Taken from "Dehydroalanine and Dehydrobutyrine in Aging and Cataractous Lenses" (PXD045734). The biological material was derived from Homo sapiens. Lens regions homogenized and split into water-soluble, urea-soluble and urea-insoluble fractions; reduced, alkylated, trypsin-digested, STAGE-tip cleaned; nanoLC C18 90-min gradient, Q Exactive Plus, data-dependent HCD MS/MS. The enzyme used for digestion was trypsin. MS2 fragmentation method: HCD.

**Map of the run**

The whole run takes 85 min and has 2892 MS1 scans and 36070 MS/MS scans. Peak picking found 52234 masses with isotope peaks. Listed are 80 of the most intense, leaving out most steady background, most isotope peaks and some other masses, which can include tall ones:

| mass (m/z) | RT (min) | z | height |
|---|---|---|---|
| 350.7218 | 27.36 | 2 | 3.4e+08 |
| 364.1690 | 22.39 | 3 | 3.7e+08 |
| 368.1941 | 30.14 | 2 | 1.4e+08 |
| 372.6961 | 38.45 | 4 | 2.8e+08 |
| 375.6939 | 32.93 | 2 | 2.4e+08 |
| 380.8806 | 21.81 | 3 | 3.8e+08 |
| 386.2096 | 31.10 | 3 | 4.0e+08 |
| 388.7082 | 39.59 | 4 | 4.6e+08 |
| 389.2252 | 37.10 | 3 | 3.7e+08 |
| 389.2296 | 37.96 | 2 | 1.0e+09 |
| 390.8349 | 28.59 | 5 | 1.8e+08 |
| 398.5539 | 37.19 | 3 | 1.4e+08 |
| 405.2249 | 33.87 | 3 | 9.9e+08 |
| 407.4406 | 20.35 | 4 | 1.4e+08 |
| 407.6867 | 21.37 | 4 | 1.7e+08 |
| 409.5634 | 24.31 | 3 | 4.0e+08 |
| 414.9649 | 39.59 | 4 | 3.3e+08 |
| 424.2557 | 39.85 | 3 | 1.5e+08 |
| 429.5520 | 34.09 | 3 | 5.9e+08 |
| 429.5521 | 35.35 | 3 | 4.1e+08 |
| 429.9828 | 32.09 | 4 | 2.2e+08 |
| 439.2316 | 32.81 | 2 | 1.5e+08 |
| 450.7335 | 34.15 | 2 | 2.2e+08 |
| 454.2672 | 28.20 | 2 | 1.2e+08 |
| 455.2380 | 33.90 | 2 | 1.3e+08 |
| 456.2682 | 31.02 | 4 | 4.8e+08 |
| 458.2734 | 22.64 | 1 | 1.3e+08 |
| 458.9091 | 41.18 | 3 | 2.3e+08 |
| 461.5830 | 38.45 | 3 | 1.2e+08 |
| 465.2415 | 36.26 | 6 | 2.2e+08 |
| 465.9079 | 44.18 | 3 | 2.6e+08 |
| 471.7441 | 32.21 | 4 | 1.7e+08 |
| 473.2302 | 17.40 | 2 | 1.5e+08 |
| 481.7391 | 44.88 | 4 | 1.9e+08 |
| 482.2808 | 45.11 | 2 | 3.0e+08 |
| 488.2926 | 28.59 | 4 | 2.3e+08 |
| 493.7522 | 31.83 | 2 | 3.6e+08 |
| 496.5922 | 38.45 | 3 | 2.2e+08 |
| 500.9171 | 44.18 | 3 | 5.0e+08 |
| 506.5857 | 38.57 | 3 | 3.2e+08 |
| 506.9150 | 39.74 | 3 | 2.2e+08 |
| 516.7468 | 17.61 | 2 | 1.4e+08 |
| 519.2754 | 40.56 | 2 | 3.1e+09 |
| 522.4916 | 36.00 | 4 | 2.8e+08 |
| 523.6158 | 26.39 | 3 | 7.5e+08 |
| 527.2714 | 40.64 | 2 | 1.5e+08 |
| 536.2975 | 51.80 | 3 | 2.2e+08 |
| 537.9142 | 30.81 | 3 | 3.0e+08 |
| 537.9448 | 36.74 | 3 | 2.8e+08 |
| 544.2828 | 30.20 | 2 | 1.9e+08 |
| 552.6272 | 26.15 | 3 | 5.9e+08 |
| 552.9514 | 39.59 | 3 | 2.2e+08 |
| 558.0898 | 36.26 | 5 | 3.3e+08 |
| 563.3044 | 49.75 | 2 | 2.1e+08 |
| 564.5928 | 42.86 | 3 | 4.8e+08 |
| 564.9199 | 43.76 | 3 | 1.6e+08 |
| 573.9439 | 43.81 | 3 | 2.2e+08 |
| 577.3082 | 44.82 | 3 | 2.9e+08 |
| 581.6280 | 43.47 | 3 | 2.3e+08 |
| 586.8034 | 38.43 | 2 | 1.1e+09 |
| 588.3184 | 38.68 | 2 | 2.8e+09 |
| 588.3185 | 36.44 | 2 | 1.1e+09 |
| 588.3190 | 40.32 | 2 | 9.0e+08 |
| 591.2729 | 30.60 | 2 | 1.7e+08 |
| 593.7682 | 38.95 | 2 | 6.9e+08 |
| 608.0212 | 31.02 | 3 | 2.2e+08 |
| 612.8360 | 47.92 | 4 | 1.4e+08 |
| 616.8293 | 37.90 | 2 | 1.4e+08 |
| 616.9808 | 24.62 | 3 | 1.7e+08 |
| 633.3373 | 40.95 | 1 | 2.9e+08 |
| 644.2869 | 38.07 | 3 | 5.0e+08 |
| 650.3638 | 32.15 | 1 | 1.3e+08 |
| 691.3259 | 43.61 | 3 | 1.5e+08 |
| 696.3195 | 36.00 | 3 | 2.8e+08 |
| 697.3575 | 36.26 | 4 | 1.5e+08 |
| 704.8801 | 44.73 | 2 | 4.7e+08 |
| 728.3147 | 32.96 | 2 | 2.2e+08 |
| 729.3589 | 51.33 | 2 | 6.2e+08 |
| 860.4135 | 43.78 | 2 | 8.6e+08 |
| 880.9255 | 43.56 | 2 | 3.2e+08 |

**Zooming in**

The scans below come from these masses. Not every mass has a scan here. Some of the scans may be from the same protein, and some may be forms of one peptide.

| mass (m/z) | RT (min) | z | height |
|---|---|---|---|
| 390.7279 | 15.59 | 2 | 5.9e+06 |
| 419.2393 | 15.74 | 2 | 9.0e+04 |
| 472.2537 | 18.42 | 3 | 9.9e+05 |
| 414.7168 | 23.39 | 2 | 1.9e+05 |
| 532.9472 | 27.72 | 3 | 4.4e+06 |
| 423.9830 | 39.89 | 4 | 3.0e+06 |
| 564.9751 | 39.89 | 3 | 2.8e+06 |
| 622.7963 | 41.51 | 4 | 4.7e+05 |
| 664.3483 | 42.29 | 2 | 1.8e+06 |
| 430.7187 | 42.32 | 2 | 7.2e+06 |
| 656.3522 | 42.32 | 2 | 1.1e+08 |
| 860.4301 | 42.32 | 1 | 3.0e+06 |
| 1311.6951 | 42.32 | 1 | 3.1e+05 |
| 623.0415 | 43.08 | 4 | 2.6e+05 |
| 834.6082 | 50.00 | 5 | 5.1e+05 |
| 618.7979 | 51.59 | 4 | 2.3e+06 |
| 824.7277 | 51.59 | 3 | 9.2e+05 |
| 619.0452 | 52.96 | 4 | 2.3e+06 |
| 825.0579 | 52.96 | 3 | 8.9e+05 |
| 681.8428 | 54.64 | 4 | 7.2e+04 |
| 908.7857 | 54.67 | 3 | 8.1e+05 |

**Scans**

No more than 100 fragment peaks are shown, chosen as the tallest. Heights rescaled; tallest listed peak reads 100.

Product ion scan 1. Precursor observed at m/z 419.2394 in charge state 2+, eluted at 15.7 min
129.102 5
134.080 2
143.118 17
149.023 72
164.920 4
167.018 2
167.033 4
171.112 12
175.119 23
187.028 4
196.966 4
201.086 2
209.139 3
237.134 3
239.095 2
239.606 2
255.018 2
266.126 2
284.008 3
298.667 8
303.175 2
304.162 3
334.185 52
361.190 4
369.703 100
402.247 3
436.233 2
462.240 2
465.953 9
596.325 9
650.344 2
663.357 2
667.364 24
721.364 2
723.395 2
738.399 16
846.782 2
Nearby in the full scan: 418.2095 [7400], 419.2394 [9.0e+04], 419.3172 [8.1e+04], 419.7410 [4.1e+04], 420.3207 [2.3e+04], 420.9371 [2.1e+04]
What it could be: {"VAAH[Carbamidomethyl]VQR": 0.90}
Labelled peaks:
| m/z | ion |
|---|---|
| 143.118 | a2 |
| 171.112 | b2 |
| 175.119 | y1 |
| 266.126 | int AH[Carbamidomethyl] |
| 298.667 | y4^2 |
| 303.175 | y2 |
| 334.185 | y5^2 |
| 361.190 | y6-NH3^2 |
| 369.703 | y6^2 |
| 402.247 | y3 |
| 436.233 | b4 |
| 596.325 | y4 |
| 663.357 | b6 |
| 667.364 | y5 |
| 738.399 | y6 |

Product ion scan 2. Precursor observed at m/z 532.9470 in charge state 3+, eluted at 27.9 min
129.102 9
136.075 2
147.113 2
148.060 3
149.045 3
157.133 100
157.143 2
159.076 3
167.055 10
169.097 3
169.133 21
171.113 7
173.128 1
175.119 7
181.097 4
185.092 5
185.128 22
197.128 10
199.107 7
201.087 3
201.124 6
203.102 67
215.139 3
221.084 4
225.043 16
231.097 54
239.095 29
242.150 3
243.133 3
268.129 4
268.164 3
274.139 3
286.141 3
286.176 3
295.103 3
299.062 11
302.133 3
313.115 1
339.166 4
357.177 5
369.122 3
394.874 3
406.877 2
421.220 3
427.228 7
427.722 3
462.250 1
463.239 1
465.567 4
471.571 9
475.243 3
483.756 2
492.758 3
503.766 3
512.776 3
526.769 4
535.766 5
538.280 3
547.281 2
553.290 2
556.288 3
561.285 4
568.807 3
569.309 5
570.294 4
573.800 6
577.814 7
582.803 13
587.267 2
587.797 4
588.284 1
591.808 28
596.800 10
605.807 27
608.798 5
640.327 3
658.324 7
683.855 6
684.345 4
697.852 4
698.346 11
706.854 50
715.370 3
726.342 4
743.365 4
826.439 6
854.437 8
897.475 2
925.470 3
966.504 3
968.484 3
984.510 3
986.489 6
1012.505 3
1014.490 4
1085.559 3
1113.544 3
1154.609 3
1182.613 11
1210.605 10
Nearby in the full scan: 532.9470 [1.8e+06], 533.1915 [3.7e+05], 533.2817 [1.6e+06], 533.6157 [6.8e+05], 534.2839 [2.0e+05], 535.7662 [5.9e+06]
What it could be: unidentified

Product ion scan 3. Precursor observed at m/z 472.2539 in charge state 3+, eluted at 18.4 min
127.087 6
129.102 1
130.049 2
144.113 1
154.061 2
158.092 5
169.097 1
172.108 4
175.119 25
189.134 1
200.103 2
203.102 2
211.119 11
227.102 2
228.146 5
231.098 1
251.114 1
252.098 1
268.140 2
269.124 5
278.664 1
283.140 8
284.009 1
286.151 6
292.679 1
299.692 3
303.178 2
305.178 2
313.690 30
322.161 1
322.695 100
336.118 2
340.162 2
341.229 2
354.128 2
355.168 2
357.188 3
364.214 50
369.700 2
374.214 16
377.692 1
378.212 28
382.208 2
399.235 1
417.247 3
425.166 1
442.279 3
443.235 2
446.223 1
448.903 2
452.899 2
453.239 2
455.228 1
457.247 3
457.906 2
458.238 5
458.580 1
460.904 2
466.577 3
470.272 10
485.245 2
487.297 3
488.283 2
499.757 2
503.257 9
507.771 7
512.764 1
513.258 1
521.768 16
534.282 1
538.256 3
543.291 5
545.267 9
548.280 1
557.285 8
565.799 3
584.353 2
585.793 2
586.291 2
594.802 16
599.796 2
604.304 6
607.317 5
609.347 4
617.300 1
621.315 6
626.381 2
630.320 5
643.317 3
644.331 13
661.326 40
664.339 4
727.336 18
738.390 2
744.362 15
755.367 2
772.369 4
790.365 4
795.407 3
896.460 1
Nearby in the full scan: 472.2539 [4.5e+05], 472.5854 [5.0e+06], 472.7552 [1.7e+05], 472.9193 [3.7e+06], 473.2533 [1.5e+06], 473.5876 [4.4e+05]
What it could be: {"ARLERQGTEAQR": 0.99}
Labelled peaks:
| m/z | ion |
|---|---|
| 158.092 | y1-NH3 |
| 175.119 | y1 |
| 211.119 | b2-NH3 |
| 228.146 | b2 |
| 286.151 | y2-NH3 |
| 303.178 | y2 |
| 305.178 | b5-NH3^2 |
| 313.690 | b5^2 |
| 322.161 | y6-H2O^2 |
| 341.229 | b3 |
| 357.188 | y3-NH3 |
| 374.214 | y3 |
| 399.235 | int RLE |
| 442.279 | a4 |
| 443.235 | int RQGT |
| 466.577 | prec-NH3^3 |
| 470.272 | b4 |
| 485.245 | y4-H2O |
| 503.257 | y4 |
| 512.764 | b9-NH3^2 |
| 548.280 | b10-NH3^2 |
| 585.793 | y10-NH3^2 |
| 586.291 | y5-H2O |
| 604.304 | y5 |
| 609.347 | b5-NH3 |
| 643.317 | y6-H2O |
| 661.326 | y6 |

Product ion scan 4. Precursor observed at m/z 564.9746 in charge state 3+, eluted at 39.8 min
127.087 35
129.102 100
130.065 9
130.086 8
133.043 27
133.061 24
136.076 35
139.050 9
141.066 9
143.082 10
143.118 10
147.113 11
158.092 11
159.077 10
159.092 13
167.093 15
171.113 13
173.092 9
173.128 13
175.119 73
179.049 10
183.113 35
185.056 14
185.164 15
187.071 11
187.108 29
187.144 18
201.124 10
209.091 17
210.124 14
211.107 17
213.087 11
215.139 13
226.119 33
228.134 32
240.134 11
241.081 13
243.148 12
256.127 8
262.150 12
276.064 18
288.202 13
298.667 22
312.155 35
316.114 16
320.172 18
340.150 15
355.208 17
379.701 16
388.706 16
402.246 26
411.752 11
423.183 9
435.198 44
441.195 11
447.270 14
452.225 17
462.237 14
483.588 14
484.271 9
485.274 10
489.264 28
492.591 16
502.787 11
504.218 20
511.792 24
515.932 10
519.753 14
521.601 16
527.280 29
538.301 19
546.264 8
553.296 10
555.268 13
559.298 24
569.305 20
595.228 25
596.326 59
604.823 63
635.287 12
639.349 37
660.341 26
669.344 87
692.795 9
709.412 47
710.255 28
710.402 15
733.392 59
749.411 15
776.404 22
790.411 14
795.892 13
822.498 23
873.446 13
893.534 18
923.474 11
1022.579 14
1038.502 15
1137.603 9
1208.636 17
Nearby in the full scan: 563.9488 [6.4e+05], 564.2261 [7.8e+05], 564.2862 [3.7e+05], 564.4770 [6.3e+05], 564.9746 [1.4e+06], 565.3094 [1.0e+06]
What it could be: {"LNKEADEALLH[Carbamidomethyl]NLR": 0.90}
Labelled peaks:
| m/z | ion |
|---|---|
| 158.092 | y1-NH3 |
| 175.119 | y1 |
| 210.124 | b2-H2O |
| 211.107 | b2-NH3 |
| 228.134 | b2 |
| 288.202 | y2 |
| 298.667 | y4^2 |
| 316.114 | int EAD |
| 355.208 | y5^2 |
| 402.246 | y3 |
| 411.752 | y6^2 |
| 447.270 | y7^2 |
| 485.274 | b4 |
| 489.264 | y12^3 |
| 502.787 | y8-H2O^2 |
| 511.792 | y8^2 |
| 527.280 | y13^3 |
| 538.301 | b5-H2O |
| 559.298 | prec-NH3^3 |
| 569.305 | y9^2 |
| 596.326 | y4 |
| 604.823 | y10^2 |
| 660.341 | y11-H2O^2 |
| 669.344 | y11^2 |
| 709.412 | y5 |
| 733.392 | y12^2 |
| 790.411 | y13^2 |
| 822.498 | y6 |
| 893.534 | y7 |
| 1022.579 | y8 |
| 1137.603 | y9 |
| 1208.636 | y10 |

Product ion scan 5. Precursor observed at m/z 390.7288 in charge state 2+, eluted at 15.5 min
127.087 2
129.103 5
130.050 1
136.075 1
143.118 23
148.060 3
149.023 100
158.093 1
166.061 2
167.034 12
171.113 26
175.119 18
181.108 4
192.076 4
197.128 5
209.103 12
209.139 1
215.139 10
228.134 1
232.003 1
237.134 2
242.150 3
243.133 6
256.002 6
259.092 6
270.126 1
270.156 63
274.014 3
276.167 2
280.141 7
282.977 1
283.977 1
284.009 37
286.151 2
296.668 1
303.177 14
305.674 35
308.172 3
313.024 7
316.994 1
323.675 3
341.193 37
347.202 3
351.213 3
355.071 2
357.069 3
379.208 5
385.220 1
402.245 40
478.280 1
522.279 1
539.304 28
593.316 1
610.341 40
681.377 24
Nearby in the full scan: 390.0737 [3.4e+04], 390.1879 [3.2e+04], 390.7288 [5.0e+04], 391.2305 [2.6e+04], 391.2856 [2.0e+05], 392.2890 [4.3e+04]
Relative to scan 1, the neutral mass is about 57.02 Da lighter. The peaks in common include scan 1's b2, y1, y2 and y3. Shifted by that mass, divided by the ion's charge: that scan's b4 to 379.208, y4 to 539.304, y4^2 to 270.156, y5 to 610.341, y5^2 to 305.674.
What it could be: {"VAAHVQR": 0.99}
Labelled peaks:
| m/z | ion |
|---|---|
| 143.118 | a2 |
| 158.093 | y1-NH3 |
| 171.113 | b2 |
| 175.119 | y1 |
| 181.108 | int AH-CO |
| 209.103 | int AH |
| 209.139 | int HV-CO |
| 228.134 | int VQ |
| 237.134 | int HV |
| 242.150 | b3 |
| 270.156 | y4^2 |
| 280.141 | int AAH |
| 286.151 | y2-NH3 |
| 303.177 | y2 |
| 305.674 | y5^2 |
| 308.172 | int AHV |
| 341.193 | y6^2 |
| 351.213 | a4 |
| 379.208 | b4 |
| 385.220 | y3-NH3 |
| 402.245 | y3 |
| 478.280 | b5 |
| 522.279 | y4-NH3 |
| 539.304 | y4 |
| 593.316 | y5-NH3 |
| 610.341 | y5 |
| 681.377 | y6 |

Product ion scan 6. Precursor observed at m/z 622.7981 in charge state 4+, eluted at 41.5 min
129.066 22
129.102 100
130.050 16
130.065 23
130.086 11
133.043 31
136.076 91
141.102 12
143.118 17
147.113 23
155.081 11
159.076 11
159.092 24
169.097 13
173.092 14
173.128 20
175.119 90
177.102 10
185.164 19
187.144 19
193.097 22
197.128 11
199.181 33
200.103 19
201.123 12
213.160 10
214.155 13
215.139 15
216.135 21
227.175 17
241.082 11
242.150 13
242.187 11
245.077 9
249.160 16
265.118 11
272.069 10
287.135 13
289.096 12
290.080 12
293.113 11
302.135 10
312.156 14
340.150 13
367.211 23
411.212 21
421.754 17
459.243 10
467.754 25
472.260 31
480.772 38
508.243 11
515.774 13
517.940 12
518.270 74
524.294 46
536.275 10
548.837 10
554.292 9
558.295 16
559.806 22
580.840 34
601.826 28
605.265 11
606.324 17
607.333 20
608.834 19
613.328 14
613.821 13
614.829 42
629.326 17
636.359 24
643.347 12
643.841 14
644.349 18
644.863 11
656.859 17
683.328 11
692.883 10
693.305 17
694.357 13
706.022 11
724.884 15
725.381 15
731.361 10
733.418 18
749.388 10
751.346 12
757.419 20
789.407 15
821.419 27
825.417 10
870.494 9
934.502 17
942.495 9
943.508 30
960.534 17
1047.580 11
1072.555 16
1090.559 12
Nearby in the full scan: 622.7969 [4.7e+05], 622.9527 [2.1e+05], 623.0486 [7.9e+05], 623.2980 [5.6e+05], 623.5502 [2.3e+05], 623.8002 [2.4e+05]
What it could be: {"SKYENEC[Carbamidomethyl]EC[Carbamidomethyl]QLLLKEM[Oxidation]LER": 0.99}
Labelled peaks:
| m/z | ion |
|---|---|
| 133.043 | Imm-C(cam) |
| 136.076 | Imm-Y |
| 175.119 | y1 |
| 216.135 | b2 |
| 287.135 | y2-NH3 |
| 411.212 | y6^2 |
| 459.243 | y7-NH3^2 |
| 467.754 | y7^2 |
| 508.243 | b4 |
| 524.294 | y8^2 |
| 548.837 | y9-CH4SO^2 |
| 580.840 | y9^2 |
| 629.326 | y5-CH4SO |
| 636.359 | y10-NH3^2 |
| 644.863 | y10^2 |
| 692.883 | y11-CH4SO^2 |
| 724.884 | y11^2 |
| 725.381 | y11^2 13C |
| 757.419 | y6-CH4SO |
| 789.407 | y12^2 |
| 821.419 | y6 |
| 934.502 | y7 |
| 1047.580 | y8 |

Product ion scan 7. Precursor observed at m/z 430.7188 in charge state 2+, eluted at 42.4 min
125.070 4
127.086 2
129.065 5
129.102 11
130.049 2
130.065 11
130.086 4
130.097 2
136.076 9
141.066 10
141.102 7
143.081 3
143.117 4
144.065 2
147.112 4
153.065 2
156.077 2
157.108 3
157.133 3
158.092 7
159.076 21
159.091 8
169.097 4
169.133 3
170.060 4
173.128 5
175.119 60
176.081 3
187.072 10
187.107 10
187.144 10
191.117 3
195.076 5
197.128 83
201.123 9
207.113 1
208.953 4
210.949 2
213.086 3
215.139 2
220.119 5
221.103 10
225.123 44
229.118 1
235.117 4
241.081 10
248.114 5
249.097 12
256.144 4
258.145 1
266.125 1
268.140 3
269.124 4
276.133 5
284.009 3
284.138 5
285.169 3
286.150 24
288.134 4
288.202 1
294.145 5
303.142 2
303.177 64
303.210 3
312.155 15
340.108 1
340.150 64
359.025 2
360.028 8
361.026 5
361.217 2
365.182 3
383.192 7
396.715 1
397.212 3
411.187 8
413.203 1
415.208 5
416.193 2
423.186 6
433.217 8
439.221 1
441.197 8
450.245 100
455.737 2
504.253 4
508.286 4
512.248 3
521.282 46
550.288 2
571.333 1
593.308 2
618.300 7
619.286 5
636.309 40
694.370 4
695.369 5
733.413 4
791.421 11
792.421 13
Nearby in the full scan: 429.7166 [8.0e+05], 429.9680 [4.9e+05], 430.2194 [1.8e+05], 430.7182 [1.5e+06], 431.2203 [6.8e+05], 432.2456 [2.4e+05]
What it could be: {"[Gln->pyro-Glu]-QLDAFQR": 0.99}
Labelled peaks:
| m/z | ion |
|---|---|
| 157.108 | y1-H2O |
| 158.092 | y1-NH3 |
| 159.076 | int DA-CO |
| 175.119 | y1 |
| 187.072 | int DA |
| 197.128 | a2 |
| 201.123 | int LD-CO |
| 207.113 | b2-H2O |
| 225.123 | b2 |
| 229.118 | int LD |
| 276.133 | int FQ |
| 285.169 | y2-H2O |
| 286.150 | y2-NH3 |
| 303.177 | y2 |
| 312.155 | a3 |
| 340.150 | b3 |
| 383.192 | a4 |
| 411.187 | b4 |
| 433.217 | y3-NH3 |
| 450.245 | y3 |
| 504.253 | y4-NH3 |
| 521.282 | y4 |
| 618.300 | y5-H2O |
| 619.286 | y5-NH3 |
| 636.309 | y5 |

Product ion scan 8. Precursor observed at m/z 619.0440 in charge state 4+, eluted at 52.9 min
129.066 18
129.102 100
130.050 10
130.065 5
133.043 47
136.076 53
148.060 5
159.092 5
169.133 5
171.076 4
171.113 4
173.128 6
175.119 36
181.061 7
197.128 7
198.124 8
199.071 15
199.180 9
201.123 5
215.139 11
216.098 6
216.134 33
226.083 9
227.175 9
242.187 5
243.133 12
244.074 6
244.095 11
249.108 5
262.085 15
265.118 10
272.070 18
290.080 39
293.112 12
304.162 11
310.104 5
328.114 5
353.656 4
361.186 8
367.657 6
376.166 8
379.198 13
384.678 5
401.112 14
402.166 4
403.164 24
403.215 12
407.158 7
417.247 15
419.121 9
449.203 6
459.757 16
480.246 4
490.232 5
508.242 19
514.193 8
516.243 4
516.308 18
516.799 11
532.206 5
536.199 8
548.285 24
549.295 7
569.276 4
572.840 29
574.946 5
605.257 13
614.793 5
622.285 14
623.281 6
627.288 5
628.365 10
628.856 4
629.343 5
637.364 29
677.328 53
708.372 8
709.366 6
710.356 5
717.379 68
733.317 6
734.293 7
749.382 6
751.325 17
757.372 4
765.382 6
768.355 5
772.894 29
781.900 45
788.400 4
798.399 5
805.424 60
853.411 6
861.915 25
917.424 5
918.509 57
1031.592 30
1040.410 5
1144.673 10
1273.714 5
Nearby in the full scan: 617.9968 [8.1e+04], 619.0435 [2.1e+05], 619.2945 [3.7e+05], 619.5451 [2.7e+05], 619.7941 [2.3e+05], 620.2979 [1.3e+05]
Compared with scan 6, this peptide measures about 15.02 Da lighter. Recurring here: that scan's b2, b4 and y1. Moved by the same mass, divided by the ion's charge: that scan's y10^2 to 637.364, y11^2 to 717.379, y12^2 to 781.900.
What it could be: {"SKYENEC[Carbamidomethyl]EC[Carbamidomethyl]Q[Deamidated]LLLKEMLER": 0.99}
Labelled peaks:
| m/z | ion |
|---|---|
| 133.043 | Imm-C(cam) |
| 136.076 | Imm-Y |
| 175.119 | y1 |
| 198.124 | b2-H2O |
| 199.180 | int LL-CO |
| 215.139 | int Q[Deamidated]L-CO |
| 216.134 | b2 |
| 227.175 | int LL |
| 242.187 | int LK |
| 243.133 | int Q[Deamidated]L |
| 262.085 | int EC[Carbamidomethyl]-CO |
| 265.118 | int YE-CO |
| 272.070 | int EC[Carbamidomethyl]-H2O |
| 290.080 | int EC[Carbamidomethyl] |
| 293.112 | int YE |
| 304.162 | y2 |
| 361.186 | b3-H2O |
| 367.657 | b6-NH3^2 |
| 376.166 | b6^2 |
| 379.198 | b3 |
| 401.112 | int EC[Carbamidomethyl]E-H2O |
| 403.164 | int C[Carbamidomethyl]Q[Deamidated]L |
| 403.215 | y6^2 |
| 407.158 | int YEN |
| 417.247 | y3 |
| 419.121 | int EC[Carbamidomethyl]E |
| 459.757 | y7^2 |
| 480.246 | a4 |
| 490.232 | b4-H2O |
| 508.242 | b4 |
| 532.206 | int EC[Carbamidomethyl]Q[Deamidated]L |
| 536.199 | int YENE |
| 548.285 | y4 |
| 572.840 | y9^2 |
| 574.946 | y13^3 |
| 605.257 | b5-NH3 |
| 622.285 | b5 |
| 637.364 | y10^2 |
| 677.328 | y5 |
| 708.372 | y11-H2O^2 |
| 717.379 | y11^2 |
| 733.317 | b6-H2O |
| 734.293 | b6-NH3 |
| 751.325 | b6 |
| 772.894 | y12-H2O^2 |
| 781.900 | y12^2 |
| 788.400 | y6-NH3 |
| 805.424 | y6 |
| 861.915 | y13^2 |
| 917.424 | y14-H2O^2 |
| 918.509 | y7 |
| 1031.592 | y8 |
| 1144.673 | y9 |
| 1273.714 | y10 |

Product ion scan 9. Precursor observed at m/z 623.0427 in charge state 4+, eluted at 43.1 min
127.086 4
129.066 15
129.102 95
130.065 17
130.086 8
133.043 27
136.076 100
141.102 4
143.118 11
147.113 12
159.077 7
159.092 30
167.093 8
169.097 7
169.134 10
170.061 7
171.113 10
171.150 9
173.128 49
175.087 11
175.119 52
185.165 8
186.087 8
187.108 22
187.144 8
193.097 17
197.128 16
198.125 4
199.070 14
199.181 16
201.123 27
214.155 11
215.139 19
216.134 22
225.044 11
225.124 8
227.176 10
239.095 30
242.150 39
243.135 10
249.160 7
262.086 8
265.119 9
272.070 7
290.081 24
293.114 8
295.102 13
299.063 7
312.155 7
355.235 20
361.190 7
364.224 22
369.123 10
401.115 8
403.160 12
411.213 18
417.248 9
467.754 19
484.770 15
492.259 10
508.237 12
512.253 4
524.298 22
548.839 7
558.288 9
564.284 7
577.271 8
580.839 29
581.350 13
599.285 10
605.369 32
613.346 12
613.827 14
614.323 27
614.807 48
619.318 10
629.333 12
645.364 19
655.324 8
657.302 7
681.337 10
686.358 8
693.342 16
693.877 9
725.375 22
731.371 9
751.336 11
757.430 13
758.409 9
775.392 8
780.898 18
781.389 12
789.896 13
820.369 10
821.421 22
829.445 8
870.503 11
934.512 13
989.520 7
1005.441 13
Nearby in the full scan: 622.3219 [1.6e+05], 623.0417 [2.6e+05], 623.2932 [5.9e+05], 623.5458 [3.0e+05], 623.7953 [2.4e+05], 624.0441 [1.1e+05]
Compared with scan 6, the neutral mass is about 0.98 Da heavier. Recurring here: that scan's b4, y1, y6, y6^2, y7, y7^2, y8^2 and y9^2. Moved by the same mass, divided by the ion's charge: that scan's y10^2 to 645.364, y11^2 to 725.375, y12^2 to 789.896.
What it could be: {"SKYENEC[Carbamidomethyl]EC[Carbamidomethyl]Q[Deamidated]LLLKEM[Oxidation]LER": 0.99}
Labelled peaks:
| m/z | ion |
|---|---|
| 133.043 | Imm-C(cam) |
| 136.076 | Imm-Y |
| 175.119 | y1 |
| 198.125 | b2-H2O |
| 216.134 | b2 |
| 361.190 | b3-H2O |
| 411.213 | y6^2 |
| 417.248 | y3 |
| 467.754 | y7^2 |
| 508.237 | b4 |
| 524.298 | y8^2 |
| 548.839 | y9-CH4SO^2 |
| 564.284 | y4 |
| 580.839 | y9^2 |
| 645.364 | y10^2 |
| 725.375 | y11^2 |
| 751.336 | b6 |
| 780.898 | y12-H2O^2 |
| 781.389 | y12-NH3^2 |
| 789.896 | y12^2 |
| 821.421 | y6 |
| 870.503 | y7-CH4SO |
| 934.512 | y7 |

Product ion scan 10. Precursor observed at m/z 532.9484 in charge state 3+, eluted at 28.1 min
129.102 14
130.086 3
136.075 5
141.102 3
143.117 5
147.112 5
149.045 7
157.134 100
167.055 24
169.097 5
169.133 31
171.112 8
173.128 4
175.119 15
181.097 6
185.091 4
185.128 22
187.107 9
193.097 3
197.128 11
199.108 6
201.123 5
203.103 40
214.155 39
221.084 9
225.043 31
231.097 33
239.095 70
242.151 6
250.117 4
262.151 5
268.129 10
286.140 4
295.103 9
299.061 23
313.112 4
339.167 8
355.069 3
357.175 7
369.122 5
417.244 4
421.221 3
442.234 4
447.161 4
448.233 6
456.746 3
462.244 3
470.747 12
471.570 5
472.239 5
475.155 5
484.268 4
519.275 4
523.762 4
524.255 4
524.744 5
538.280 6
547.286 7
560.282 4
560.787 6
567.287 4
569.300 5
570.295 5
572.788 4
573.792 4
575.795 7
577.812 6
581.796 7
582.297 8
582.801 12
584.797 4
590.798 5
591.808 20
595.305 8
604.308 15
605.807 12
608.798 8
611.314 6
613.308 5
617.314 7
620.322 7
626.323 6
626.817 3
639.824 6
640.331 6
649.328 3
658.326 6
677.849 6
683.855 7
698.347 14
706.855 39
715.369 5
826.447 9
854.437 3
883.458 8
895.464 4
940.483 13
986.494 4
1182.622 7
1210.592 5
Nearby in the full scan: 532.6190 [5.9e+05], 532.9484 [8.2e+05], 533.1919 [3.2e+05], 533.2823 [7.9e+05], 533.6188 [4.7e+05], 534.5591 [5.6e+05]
What it could be: no confident match

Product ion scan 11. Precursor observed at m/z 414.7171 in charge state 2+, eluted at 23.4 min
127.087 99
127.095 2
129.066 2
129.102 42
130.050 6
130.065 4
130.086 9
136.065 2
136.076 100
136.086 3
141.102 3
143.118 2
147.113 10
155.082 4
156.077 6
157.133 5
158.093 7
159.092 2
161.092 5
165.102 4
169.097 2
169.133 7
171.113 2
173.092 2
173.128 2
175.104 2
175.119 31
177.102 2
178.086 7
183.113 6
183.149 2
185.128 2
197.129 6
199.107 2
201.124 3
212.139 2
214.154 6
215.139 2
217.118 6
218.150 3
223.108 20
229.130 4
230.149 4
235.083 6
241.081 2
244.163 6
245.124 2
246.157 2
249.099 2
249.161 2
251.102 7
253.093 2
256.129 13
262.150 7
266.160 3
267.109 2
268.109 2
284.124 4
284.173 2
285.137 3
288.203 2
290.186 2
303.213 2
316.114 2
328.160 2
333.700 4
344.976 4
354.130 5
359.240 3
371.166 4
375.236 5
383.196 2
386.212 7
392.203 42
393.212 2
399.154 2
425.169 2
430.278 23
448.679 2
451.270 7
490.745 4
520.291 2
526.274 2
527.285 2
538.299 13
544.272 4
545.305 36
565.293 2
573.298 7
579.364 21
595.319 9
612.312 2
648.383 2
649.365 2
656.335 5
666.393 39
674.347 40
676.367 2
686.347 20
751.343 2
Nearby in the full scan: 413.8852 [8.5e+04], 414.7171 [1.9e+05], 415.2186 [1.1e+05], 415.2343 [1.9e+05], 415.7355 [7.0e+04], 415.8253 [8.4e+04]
What it could be: {"GPEDALAR": 0.99}
Labelled peaks:
| m/z | ion |
|---|---|
| 127.087 | a2 |
| 155.082 | b2 |
| 158.093 | y1-NH3 |
| 175.119 | y1 |
| 229.130 | y2-NH3 |
| 246.157 | y2 |
| 256.129 | a3 |
| 284.124 | b3 |
| 316.114 | int EDA |
| 359.240 | y3 |
| 399.154 | b4 |
| 430.278 | y4 |
| 545.305 | y5 |
| 656.335 | y6-H2O |
| 674.347 | y6 |

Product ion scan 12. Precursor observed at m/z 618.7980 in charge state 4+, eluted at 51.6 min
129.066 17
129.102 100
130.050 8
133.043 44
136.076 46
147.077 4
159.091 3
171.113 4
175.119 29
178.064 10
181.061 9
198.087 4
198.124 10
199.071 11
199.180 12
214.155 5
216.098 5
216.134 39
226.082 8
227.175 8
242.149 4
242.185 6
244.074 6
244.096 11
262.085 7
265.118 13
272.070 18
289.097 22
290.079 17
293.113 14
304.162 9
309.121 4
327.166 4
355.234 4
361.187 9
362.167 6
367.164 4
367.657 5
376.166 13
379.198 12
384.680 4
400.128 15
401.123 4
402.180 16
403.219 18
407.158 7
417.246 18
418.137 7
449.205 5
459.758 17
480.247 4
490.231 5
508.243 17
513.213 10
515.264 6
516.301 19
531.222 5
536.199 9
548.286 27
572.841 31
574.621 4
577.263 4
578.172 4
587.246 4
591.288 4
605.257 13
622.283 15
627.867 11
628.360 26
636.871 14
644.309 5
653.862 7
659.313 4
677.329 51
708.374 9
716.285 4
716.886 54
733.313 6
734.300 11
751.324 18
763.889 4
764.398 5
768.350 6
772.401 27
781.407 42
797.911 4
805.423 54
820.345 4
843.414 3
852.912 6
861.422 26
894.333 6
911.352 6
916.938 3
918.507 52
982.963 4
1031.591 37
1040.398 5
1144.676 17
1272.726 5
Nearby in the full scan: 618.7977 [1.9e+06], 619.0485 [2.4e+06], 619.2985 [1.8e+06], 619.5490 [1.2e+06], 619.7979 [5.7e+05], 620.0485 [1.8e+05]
Against scan 8, the neutral mass is about 0.98 Da lighter. Recurring here: that scan's y5, y6, y6^2, y7, y7^2, y8, y9 and y9^2. Shifted by that mass, divided by the ion's charge: scan 8's y10 to 1272.726, y10^2 to 636.871, y11^2 to 716.886, y12^2 to 781.407, y13^2 to 861.422.
What it could be: {"SKYENEC[Carbamidomethyl]EC[Carbamidomethyl]QLLLKEMLER": 0.99}
Labelled peaks:
| m/z | ion |
|---|---|
| 133.043 | Imm-C(cam) |
| 136.076 | Imm-Y |
| 175.119 | y1 |
| 198.124 | b2-H2O |
| 199.180 | int LL-CO |
| 214.155 | int QL-CO |
| 216.134 | b2 |
| 227.175 | int LL |
| 242.149 | int QL |
| 242.185 | int LK |
| 262.085 | int EC[Carbamidomethyl]-CO |
| 265.118 | int YE-CO |
| 272.070 | int EC[Carbamidomethyl]-H2O |
| 289.097 | int C[Carbamidomethyl]Q |
| 290.079 | int EC[Carbamidomethyl] |
| 293.113 | int YE |
| 304.162 | y2 |
| 355.234 | int QLL |
| 361.187 | b3-H2O |
| 362.167 | b3-NH3 |
| 367.164 | b6-H2O^2 |
| 367.657 | b6-NH3^2 |
| 376.166 | b6^2 |
| 379.198 | b3 |
| 400.128 | int EC[Carbamidomethyl]Q-H2O |
| 402.180 | int C[Carbamidomethyl]QL |
| 403.219 | y6^2 |
| 407.158 | int YEN |
| 417.246 | y3 |
| 418.137 | int EC[Carbamidomethyl]Q |
| 459.758 | y7^2 |
| 480.247 | a4 |
| 490.231 | b4-H2O |
| 508.243 | b4 |
| 515.264 | int C[Carbamidomethyl]QLL |
| 516.301 | y8^2 |
| 531.222 | int EC[Carbamidomethyl]QL |
| 536.199 | int YENE |
| 548.286 | y4 |
| 572.841 | y9^2 |
| 574.621 | y13^3 |
| 578.172 | int C[Carbamidomethyl]EC[Carbamidomethyl]Q |
| 605.257 | b5-NH3 |
| 622.283 | b5 |
| 627.867 | y10-H2O^2 |
| 628.360 | y10-NH3^2 |
| 636.871 | y10^2 |
| 659.313 | y5-H2O |
| 677.329 | y5 |
| 708.374 | y11-NH3^2 |
| 716.886 | y11^2 |
| 733.313 | b6-H2O |
| 734.300 | b6-NH3 |
| 751.324 | b6 |
| 772.401 | y12-H2O^2 |
| 781.407 | y12^2 |
| 805.423 | y6 |
| 852.912 | y13-NH3^2 |
| 861.422 | y13^2 |
| 894.333 | b7-NH3 |
| 911.352 | b7 |
| 916.938 | y14-H2O^2 |
| 918.507 | y7 |
| 982.963 | y15^2 |
| 1031.591 | y8 |
| 1040.398 | b8 |
| 1144.676 | y9 |
| 1272.726 | y10 |

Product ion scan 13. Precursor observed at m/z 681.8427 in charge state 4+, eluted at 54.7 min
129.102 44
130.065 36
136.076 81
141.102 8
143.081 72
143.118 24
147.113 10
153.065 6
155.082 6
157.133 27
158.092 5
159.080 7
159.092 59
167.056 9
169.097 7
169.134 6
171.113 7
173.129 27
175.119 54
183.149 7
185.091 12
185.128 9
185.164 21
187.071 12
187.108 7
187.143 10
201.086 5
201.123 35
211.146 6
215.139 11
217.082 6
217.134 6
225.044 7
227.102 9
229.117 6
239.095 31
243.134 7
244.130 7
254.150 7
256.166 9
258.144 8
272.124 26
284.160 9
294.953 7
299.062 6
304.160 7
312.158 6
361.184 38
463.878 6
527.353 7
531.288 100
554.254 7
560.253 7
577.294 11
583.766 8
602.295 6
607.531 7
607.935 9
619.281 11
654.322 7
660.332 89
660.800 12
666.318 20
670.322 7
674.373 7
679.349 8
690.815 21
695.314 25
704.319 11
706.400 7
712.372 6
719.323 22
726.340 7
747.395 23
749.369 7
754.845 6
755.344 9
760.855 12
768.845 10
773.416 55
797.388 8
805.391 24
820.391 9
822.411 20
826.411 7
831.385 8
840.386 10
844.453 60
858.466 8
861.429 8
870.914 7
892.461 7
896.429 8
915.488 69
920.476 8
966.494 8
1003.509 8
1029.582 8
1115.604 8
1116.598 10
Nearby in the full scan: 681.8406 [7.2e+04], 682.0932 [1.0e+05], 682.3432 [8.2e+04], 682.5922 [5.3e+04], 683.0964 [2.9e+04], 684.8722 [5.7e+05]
What it could be: {"AAEPERPADEGWAGATSLAALQ[Deamidated]GLGER": 0.99}
Labelled peaks:
| m/z | ion |
|---|---|
| 141.102 | int PA-CO |
| 143.081 | b2 |
| 143.118 | int GL-CO |
| 157.133 | int LA-CO |
| 158.092 | y1-NH3 |
| 159.092 | Imm-W |
| 169.097 | int PA |
| 171.113 | int GL |
| 173.129 | int SL-CO |
| 175.119 | y1 |
| 185.128 | int LA |
| 187.071 | int AD |
| 201.086 | int AE |
| 201.123 | int SL |
| 215.139 | int LQ[Deamidated]-CO |
| 227.102 | int EP |
| 243.134 | int LQ[Deamidated] |
| 244.130 | a3 |
| 256.166 | int LAA |
| 272.124 | b3 |
| 304.160 | y2 |
| 361.184 | y3 |
| 531.288 | y5 |
| 654.322 | b6 |
| 660.332 | y6 |
| 666.318 | int PERPAD |
| 690.815 | b13^2 |
| 719.323 | b14^2 |
| 754.845 | b15^2 |
| 755.344 | b15^2 13C |
| 773.416 | y7 |
| 805.391 | b8-NH3 |
| 822.411 | b8 |
| 844.453 | y8 |
| 861.429 | y25^3 |
| 896.429 | b18-H2O^2 |
| 915.488 | y9 |
| 1115.604 | y11 |

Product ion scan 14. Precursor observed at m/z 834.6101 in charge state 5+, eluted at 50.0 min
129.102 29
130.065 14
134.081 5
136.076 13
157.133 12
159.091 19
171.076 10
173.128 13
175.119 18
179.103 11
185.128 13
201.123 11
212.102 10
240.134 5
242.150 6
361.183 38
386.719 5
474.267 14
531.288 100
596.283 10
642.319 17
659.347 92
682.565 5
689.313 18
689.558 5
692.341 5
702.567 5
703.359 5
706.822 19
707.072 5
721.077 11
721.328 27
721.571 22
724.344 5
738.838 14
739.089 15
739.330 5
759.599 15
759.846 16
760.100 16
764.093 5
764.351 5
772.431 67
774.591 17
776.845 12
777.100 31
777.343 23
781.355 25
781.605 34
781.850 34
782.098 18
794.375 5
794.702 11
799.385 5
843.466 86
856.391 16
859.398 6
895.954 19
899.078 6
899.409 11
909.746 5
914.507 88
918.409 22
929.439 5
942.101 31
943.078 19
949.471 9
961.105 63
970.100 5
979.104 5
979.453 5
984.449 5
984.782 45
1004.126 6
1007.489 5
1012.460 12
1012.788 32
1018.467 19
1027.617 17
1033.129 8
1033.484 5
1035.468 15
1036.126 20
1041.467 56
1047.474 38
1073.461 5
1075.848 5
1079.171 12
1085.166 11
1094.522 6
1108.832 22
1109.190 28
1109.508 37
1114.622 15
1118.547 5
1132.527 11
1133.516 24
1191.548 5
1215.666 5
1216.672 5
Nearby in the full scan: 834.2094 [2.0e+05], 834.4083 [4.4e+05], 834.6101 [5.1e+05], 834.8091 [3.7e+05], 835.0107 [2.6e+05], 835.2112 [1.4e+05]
What it could be: {"KEQYEHADEASRAAEPERPADEGWAGATSLAALQGLGER selected as M+2": 0.85, "something else": 0.15}
Labelled peaks:
| m/z | ion |
|---|---|
| 136.076 | Imm-Y |
| 157.133 | int LA-CO |
| 159.091 | Imm-W |
| 173.128 | int SL-CO |
| 175.119 | y1 |
| 185.128 | int LA |
| 201.123 | int SL |
| 240.134 | b2-H2O |
| 242.150 | int LQ |
| 361.183 | y3 |
| 386.719 | y7^2 |
| 474.267 | y4 |
| 531.288 | y5 |
| 642.319 | y6-NH3 |
| 659.347 | y6 |
| 772.431 | y7 |
| 794.375 | b21^3 |
| 794.702 | b21^3 13C |
| 843.466 | y8 |
| 856.391 | b23^3 |
| 914.507 | y9 |
| 918.409 | b24^3 |
| 942.101 | b25^3 |
| 961.105 | b26^3 |
| 984.782 | b27^3 |
| 1018.467 | b28^3 |
| 1047.474 | b29^3 |
| 1085.166 | b30^3 |
| 1094.522 | y32^3 |
| 1108.832 | b31^3 |
| 1114.622 | y11 |
| 1132.527 | b32^3 |
| 1133.516 | b20^2 |
| 1215.666 | y12 |
| 1216.672 | y12 13C |

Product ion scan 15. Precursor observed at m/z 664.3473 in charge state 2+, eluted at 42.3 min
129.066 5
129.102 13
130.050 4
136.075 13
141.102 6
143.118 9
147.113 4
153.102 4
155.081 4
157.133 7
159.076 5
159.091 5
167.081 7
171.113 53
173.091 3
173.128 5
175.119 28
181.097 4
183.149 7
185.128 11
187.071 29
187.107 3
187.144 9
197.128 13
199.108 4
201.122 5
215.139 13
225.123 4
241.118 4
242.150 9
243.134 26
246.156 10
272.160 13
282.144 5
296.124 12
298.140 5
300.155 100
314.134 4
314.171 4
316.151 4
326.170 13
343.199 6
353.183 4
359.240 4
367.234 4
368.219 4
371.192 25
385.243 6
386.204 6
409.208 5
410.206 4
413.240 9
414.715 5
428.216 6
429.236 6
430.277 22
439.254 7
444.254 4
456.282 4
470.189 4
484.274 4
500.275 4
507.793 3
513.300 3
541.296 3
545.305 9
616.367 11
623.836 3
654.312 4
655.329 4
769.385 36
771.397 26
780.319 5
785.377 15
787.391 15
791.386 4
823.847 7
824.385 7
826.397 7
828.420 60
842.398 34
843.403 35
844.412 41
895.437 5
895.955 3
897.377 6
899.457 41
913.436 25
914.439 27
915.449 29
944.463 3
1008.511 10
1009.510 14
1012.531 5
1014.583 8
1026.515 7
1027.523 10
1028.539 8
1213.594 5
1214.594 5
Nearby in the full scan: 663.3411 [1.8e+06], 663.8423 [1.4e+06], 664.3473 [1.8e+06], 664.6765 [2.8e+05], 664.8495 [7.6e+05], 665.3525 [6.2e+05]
Compared with scan 11, the neutral mass is about 499.26 Da heavier. The peaks in common include scan 11's y1, y2, y3, y4 and y5.
What it could be: {"LGELAGP[Oxidation]EDALAR": 0.60, "something else": 0.40}
Labelled peaks:
| m/z | ion |
|---|---|
| 143.118 | a2 |
| 153.102 | b2-H2O |
| 171.113 | b2 |
| 175.119 | y1 |
| 242.150 | int LAG |
| 246.156 | y2 |
| 272.160 | a3 |
| 282.144 | b3-H2O |
| 300.155 | b3 |
| 314.171 | int ELA |
| 359.240 | y3 |
| 371.192 | int GELA |
| 385.243 | a4 |
| 413.240 | b4 |
| 430.277 | y4 |
| 456.282 | a5 |
| 484.274 | b5 |
| 513.300 | a6 |
| 541.296 | b6 |
| 545.305 | y5 |
| 655.329 | prec-H2O^2 |
| 769.385 | y7-H2O |
| 787.391 | y7 |
| 826.397 | y8-H2O |
| 844.412 | y8 |
| 915.449 | y9 |
| 1028.539 | y10 |
| 1214.594 | y12 |

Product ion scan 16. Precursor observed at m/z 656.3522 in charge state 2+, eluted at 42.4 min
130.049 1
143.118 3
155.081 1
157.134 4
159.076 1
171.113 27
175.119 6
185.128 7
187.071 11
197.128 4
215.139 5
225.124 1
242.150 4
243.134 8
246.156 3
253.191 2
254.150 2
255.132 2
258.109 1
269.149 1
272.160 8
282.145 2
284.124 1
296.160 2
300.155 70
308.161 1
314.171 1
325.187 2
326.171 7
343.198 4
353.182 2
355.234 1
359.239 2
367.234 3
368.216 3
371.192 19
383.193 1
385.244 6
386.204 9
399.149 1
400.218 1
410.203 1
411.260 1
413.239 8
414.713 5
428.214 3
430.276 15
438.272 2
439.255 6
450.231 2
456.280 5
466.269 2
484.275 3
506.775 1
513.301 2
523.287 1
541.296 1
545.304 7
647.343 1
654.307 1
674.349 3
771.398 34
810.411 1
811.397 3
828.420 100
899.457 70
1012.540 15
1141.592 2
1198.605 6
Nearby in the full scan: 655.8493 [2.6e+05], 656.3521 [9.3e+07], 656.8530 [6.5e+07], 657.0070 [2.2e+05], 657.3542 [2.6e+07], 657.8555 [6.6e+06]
Compared with scan 11, this peptide measures about 483.27 Da heavier. Shared peaks include scan 11's y1, y2, y3, y4, y5 and y6.
What it could be: {"LGELAGPEDALAR": 0.99}
Labelled peaks:
| m/z | ion |
|---|---|
| 143.118 | a2 |
| 155.081 | int GP |
| 157.134 | int LA-CO |
| 159.076 | int GE-CO |
| 171.113 | b2 |
| 175.119 | y1 |
| 185.128 | int LA |
| 187.071 | int GE |
| 215.139 | int EL-CO |
| 225.124 | int EL-H2O |
| 242.150 | int LAG |
| 243.134 | int EL |
| 246.156 | y2 |
| 272.160 | a3 |
| 282.145 | b3-H2O |
| 284.124 | int GPE |
| 296.160 | int ELA-H2O |
| 300.155 | b3 |
| 314.171 | int ELA |
| 359.239 | y3 |
| 371.192 | int GELA |
| 385.244 | a4 |
| 386.204 | y7^2 |
| 399.149 | int GPED |
| 413.239 | b4 |
| 414.713 | y8^2 |
| 430.276 | y4 |
| 450.231 | y9^2 |
| 456.280 | a5 |
| 466.269 | b5-H2O |
| 484.275 | b5 |
| 506.775 | y10^2 |
| 513.301 | a6 |
| 523.287 | b6-H2O |
| 541.296 | b6 |
| 545.304 | y5 |
| 647.343 | prec-H2O^2 |
| 674.349 | y6 |
| 771.398 | y7 |
| 810.411 | y8-H2O |
| 811.397 | y8-NH3 |
| 828.420 | y8 |
| 899.457 | y9 |
| 1012.540 | y10 |
| 1141.592 | y11 |
| 1198.605 | y12 |

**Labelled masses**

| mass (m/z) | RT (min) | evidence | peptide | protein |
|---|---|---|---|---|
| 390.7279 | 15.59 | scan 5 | VAAHVQR | BFSP1 |
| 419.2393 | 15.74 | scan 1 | VAAH[Carbamidomethyl]VQR | BFSP1 |
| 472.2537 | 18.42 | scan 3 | ARLERQGTEAQR | BFSP1 |
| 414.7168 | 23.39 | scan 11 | GPEDALAR | BFSP1 |
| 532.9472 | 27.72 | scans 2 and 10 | unknown | - |
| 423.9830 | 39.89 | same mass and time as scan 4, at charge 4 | LNKEADEALLH[Carbamidomethyl]NLR | BFSP1 |
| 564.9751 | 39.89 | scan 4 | LNKEADEALLH[Carbamidomethyl]NLR | BFSP1 |
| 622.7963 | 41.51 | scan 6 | SKYENEC[Carbamidomethyl]EC[Carbamidomethyl]QLLLKEM[Oxidation]LER | BFSP1 |
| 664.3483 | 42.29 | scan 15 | LGELAGP[Oxidation]EDALAR (uncertain) | BFSP1, if the peptide is right |
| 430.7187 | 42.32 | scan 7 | [Gln->pyro-Glu]-QLDAFQR | BFSP1 |
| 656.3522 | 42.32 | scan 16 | LGELAGPEDALAR | BFSP1 |
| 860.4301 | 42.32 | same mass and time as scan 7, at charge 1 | [Gln->pyro-Glu]-QLDAFQR | BFSP1 |
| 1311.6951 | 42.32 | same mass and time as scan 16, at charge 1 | LGELAGPEDALAR | BFSP1 |
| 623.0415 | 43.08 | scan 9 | SKYENEC[Carbamidomethyl]EC[Carbamidomethyl]Q[Deamidated]LLLKEM[Oxidation]LER | BFSP1 |
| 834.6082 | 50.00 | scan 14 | KEQYEHADEASRAAEPERPADEGWAGATSLAALQGLGER selected as M+2 | BFSP1 |
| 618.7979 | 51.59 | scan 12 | SKYENEC[Carbamidomethyl]EC[Carbamidomethyl]QLLLKEMLER | BFSP1 |
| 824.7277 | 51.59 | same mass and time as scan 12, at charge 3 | SKYENEC[Carbamidomethyl]EC[Carbamidomethyl]QLLLKEMLER | BFSP1 |
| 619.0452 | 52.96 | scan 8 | SKYENEC[Carbamidomethyl]EC[Carbamidomethyl]Q[Deamidated]LLLKEMLER | BFSP1 |
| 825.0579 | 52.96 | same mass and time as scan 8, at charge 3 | SKYENEC[Carbamidomethyl]EC[Carbamidomethyl]Q[Deamidated]LLLKEMLER | BFSP1 |
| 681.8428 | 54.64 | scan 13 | AAEPERPADEGWAGATSLAALQ[Deamidated]GLGER | BFSP1 |
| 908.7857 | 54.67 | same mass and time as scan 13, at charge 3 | AAEPERPADEGWAGATSLAALQ[Deamidated]GLGER | BFSP1 |

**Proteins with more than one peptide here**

- Scans 1, 3, 4, 5, 6, 7, 8, 9, 11, 12, 13, 14 and 16: 9 peptides of Filensin (BFSP1, Q12934). These scans cover residues 12-57, 71-90, 107-118 and 125-157 of its 665 residues. Scan 15 may belong here too.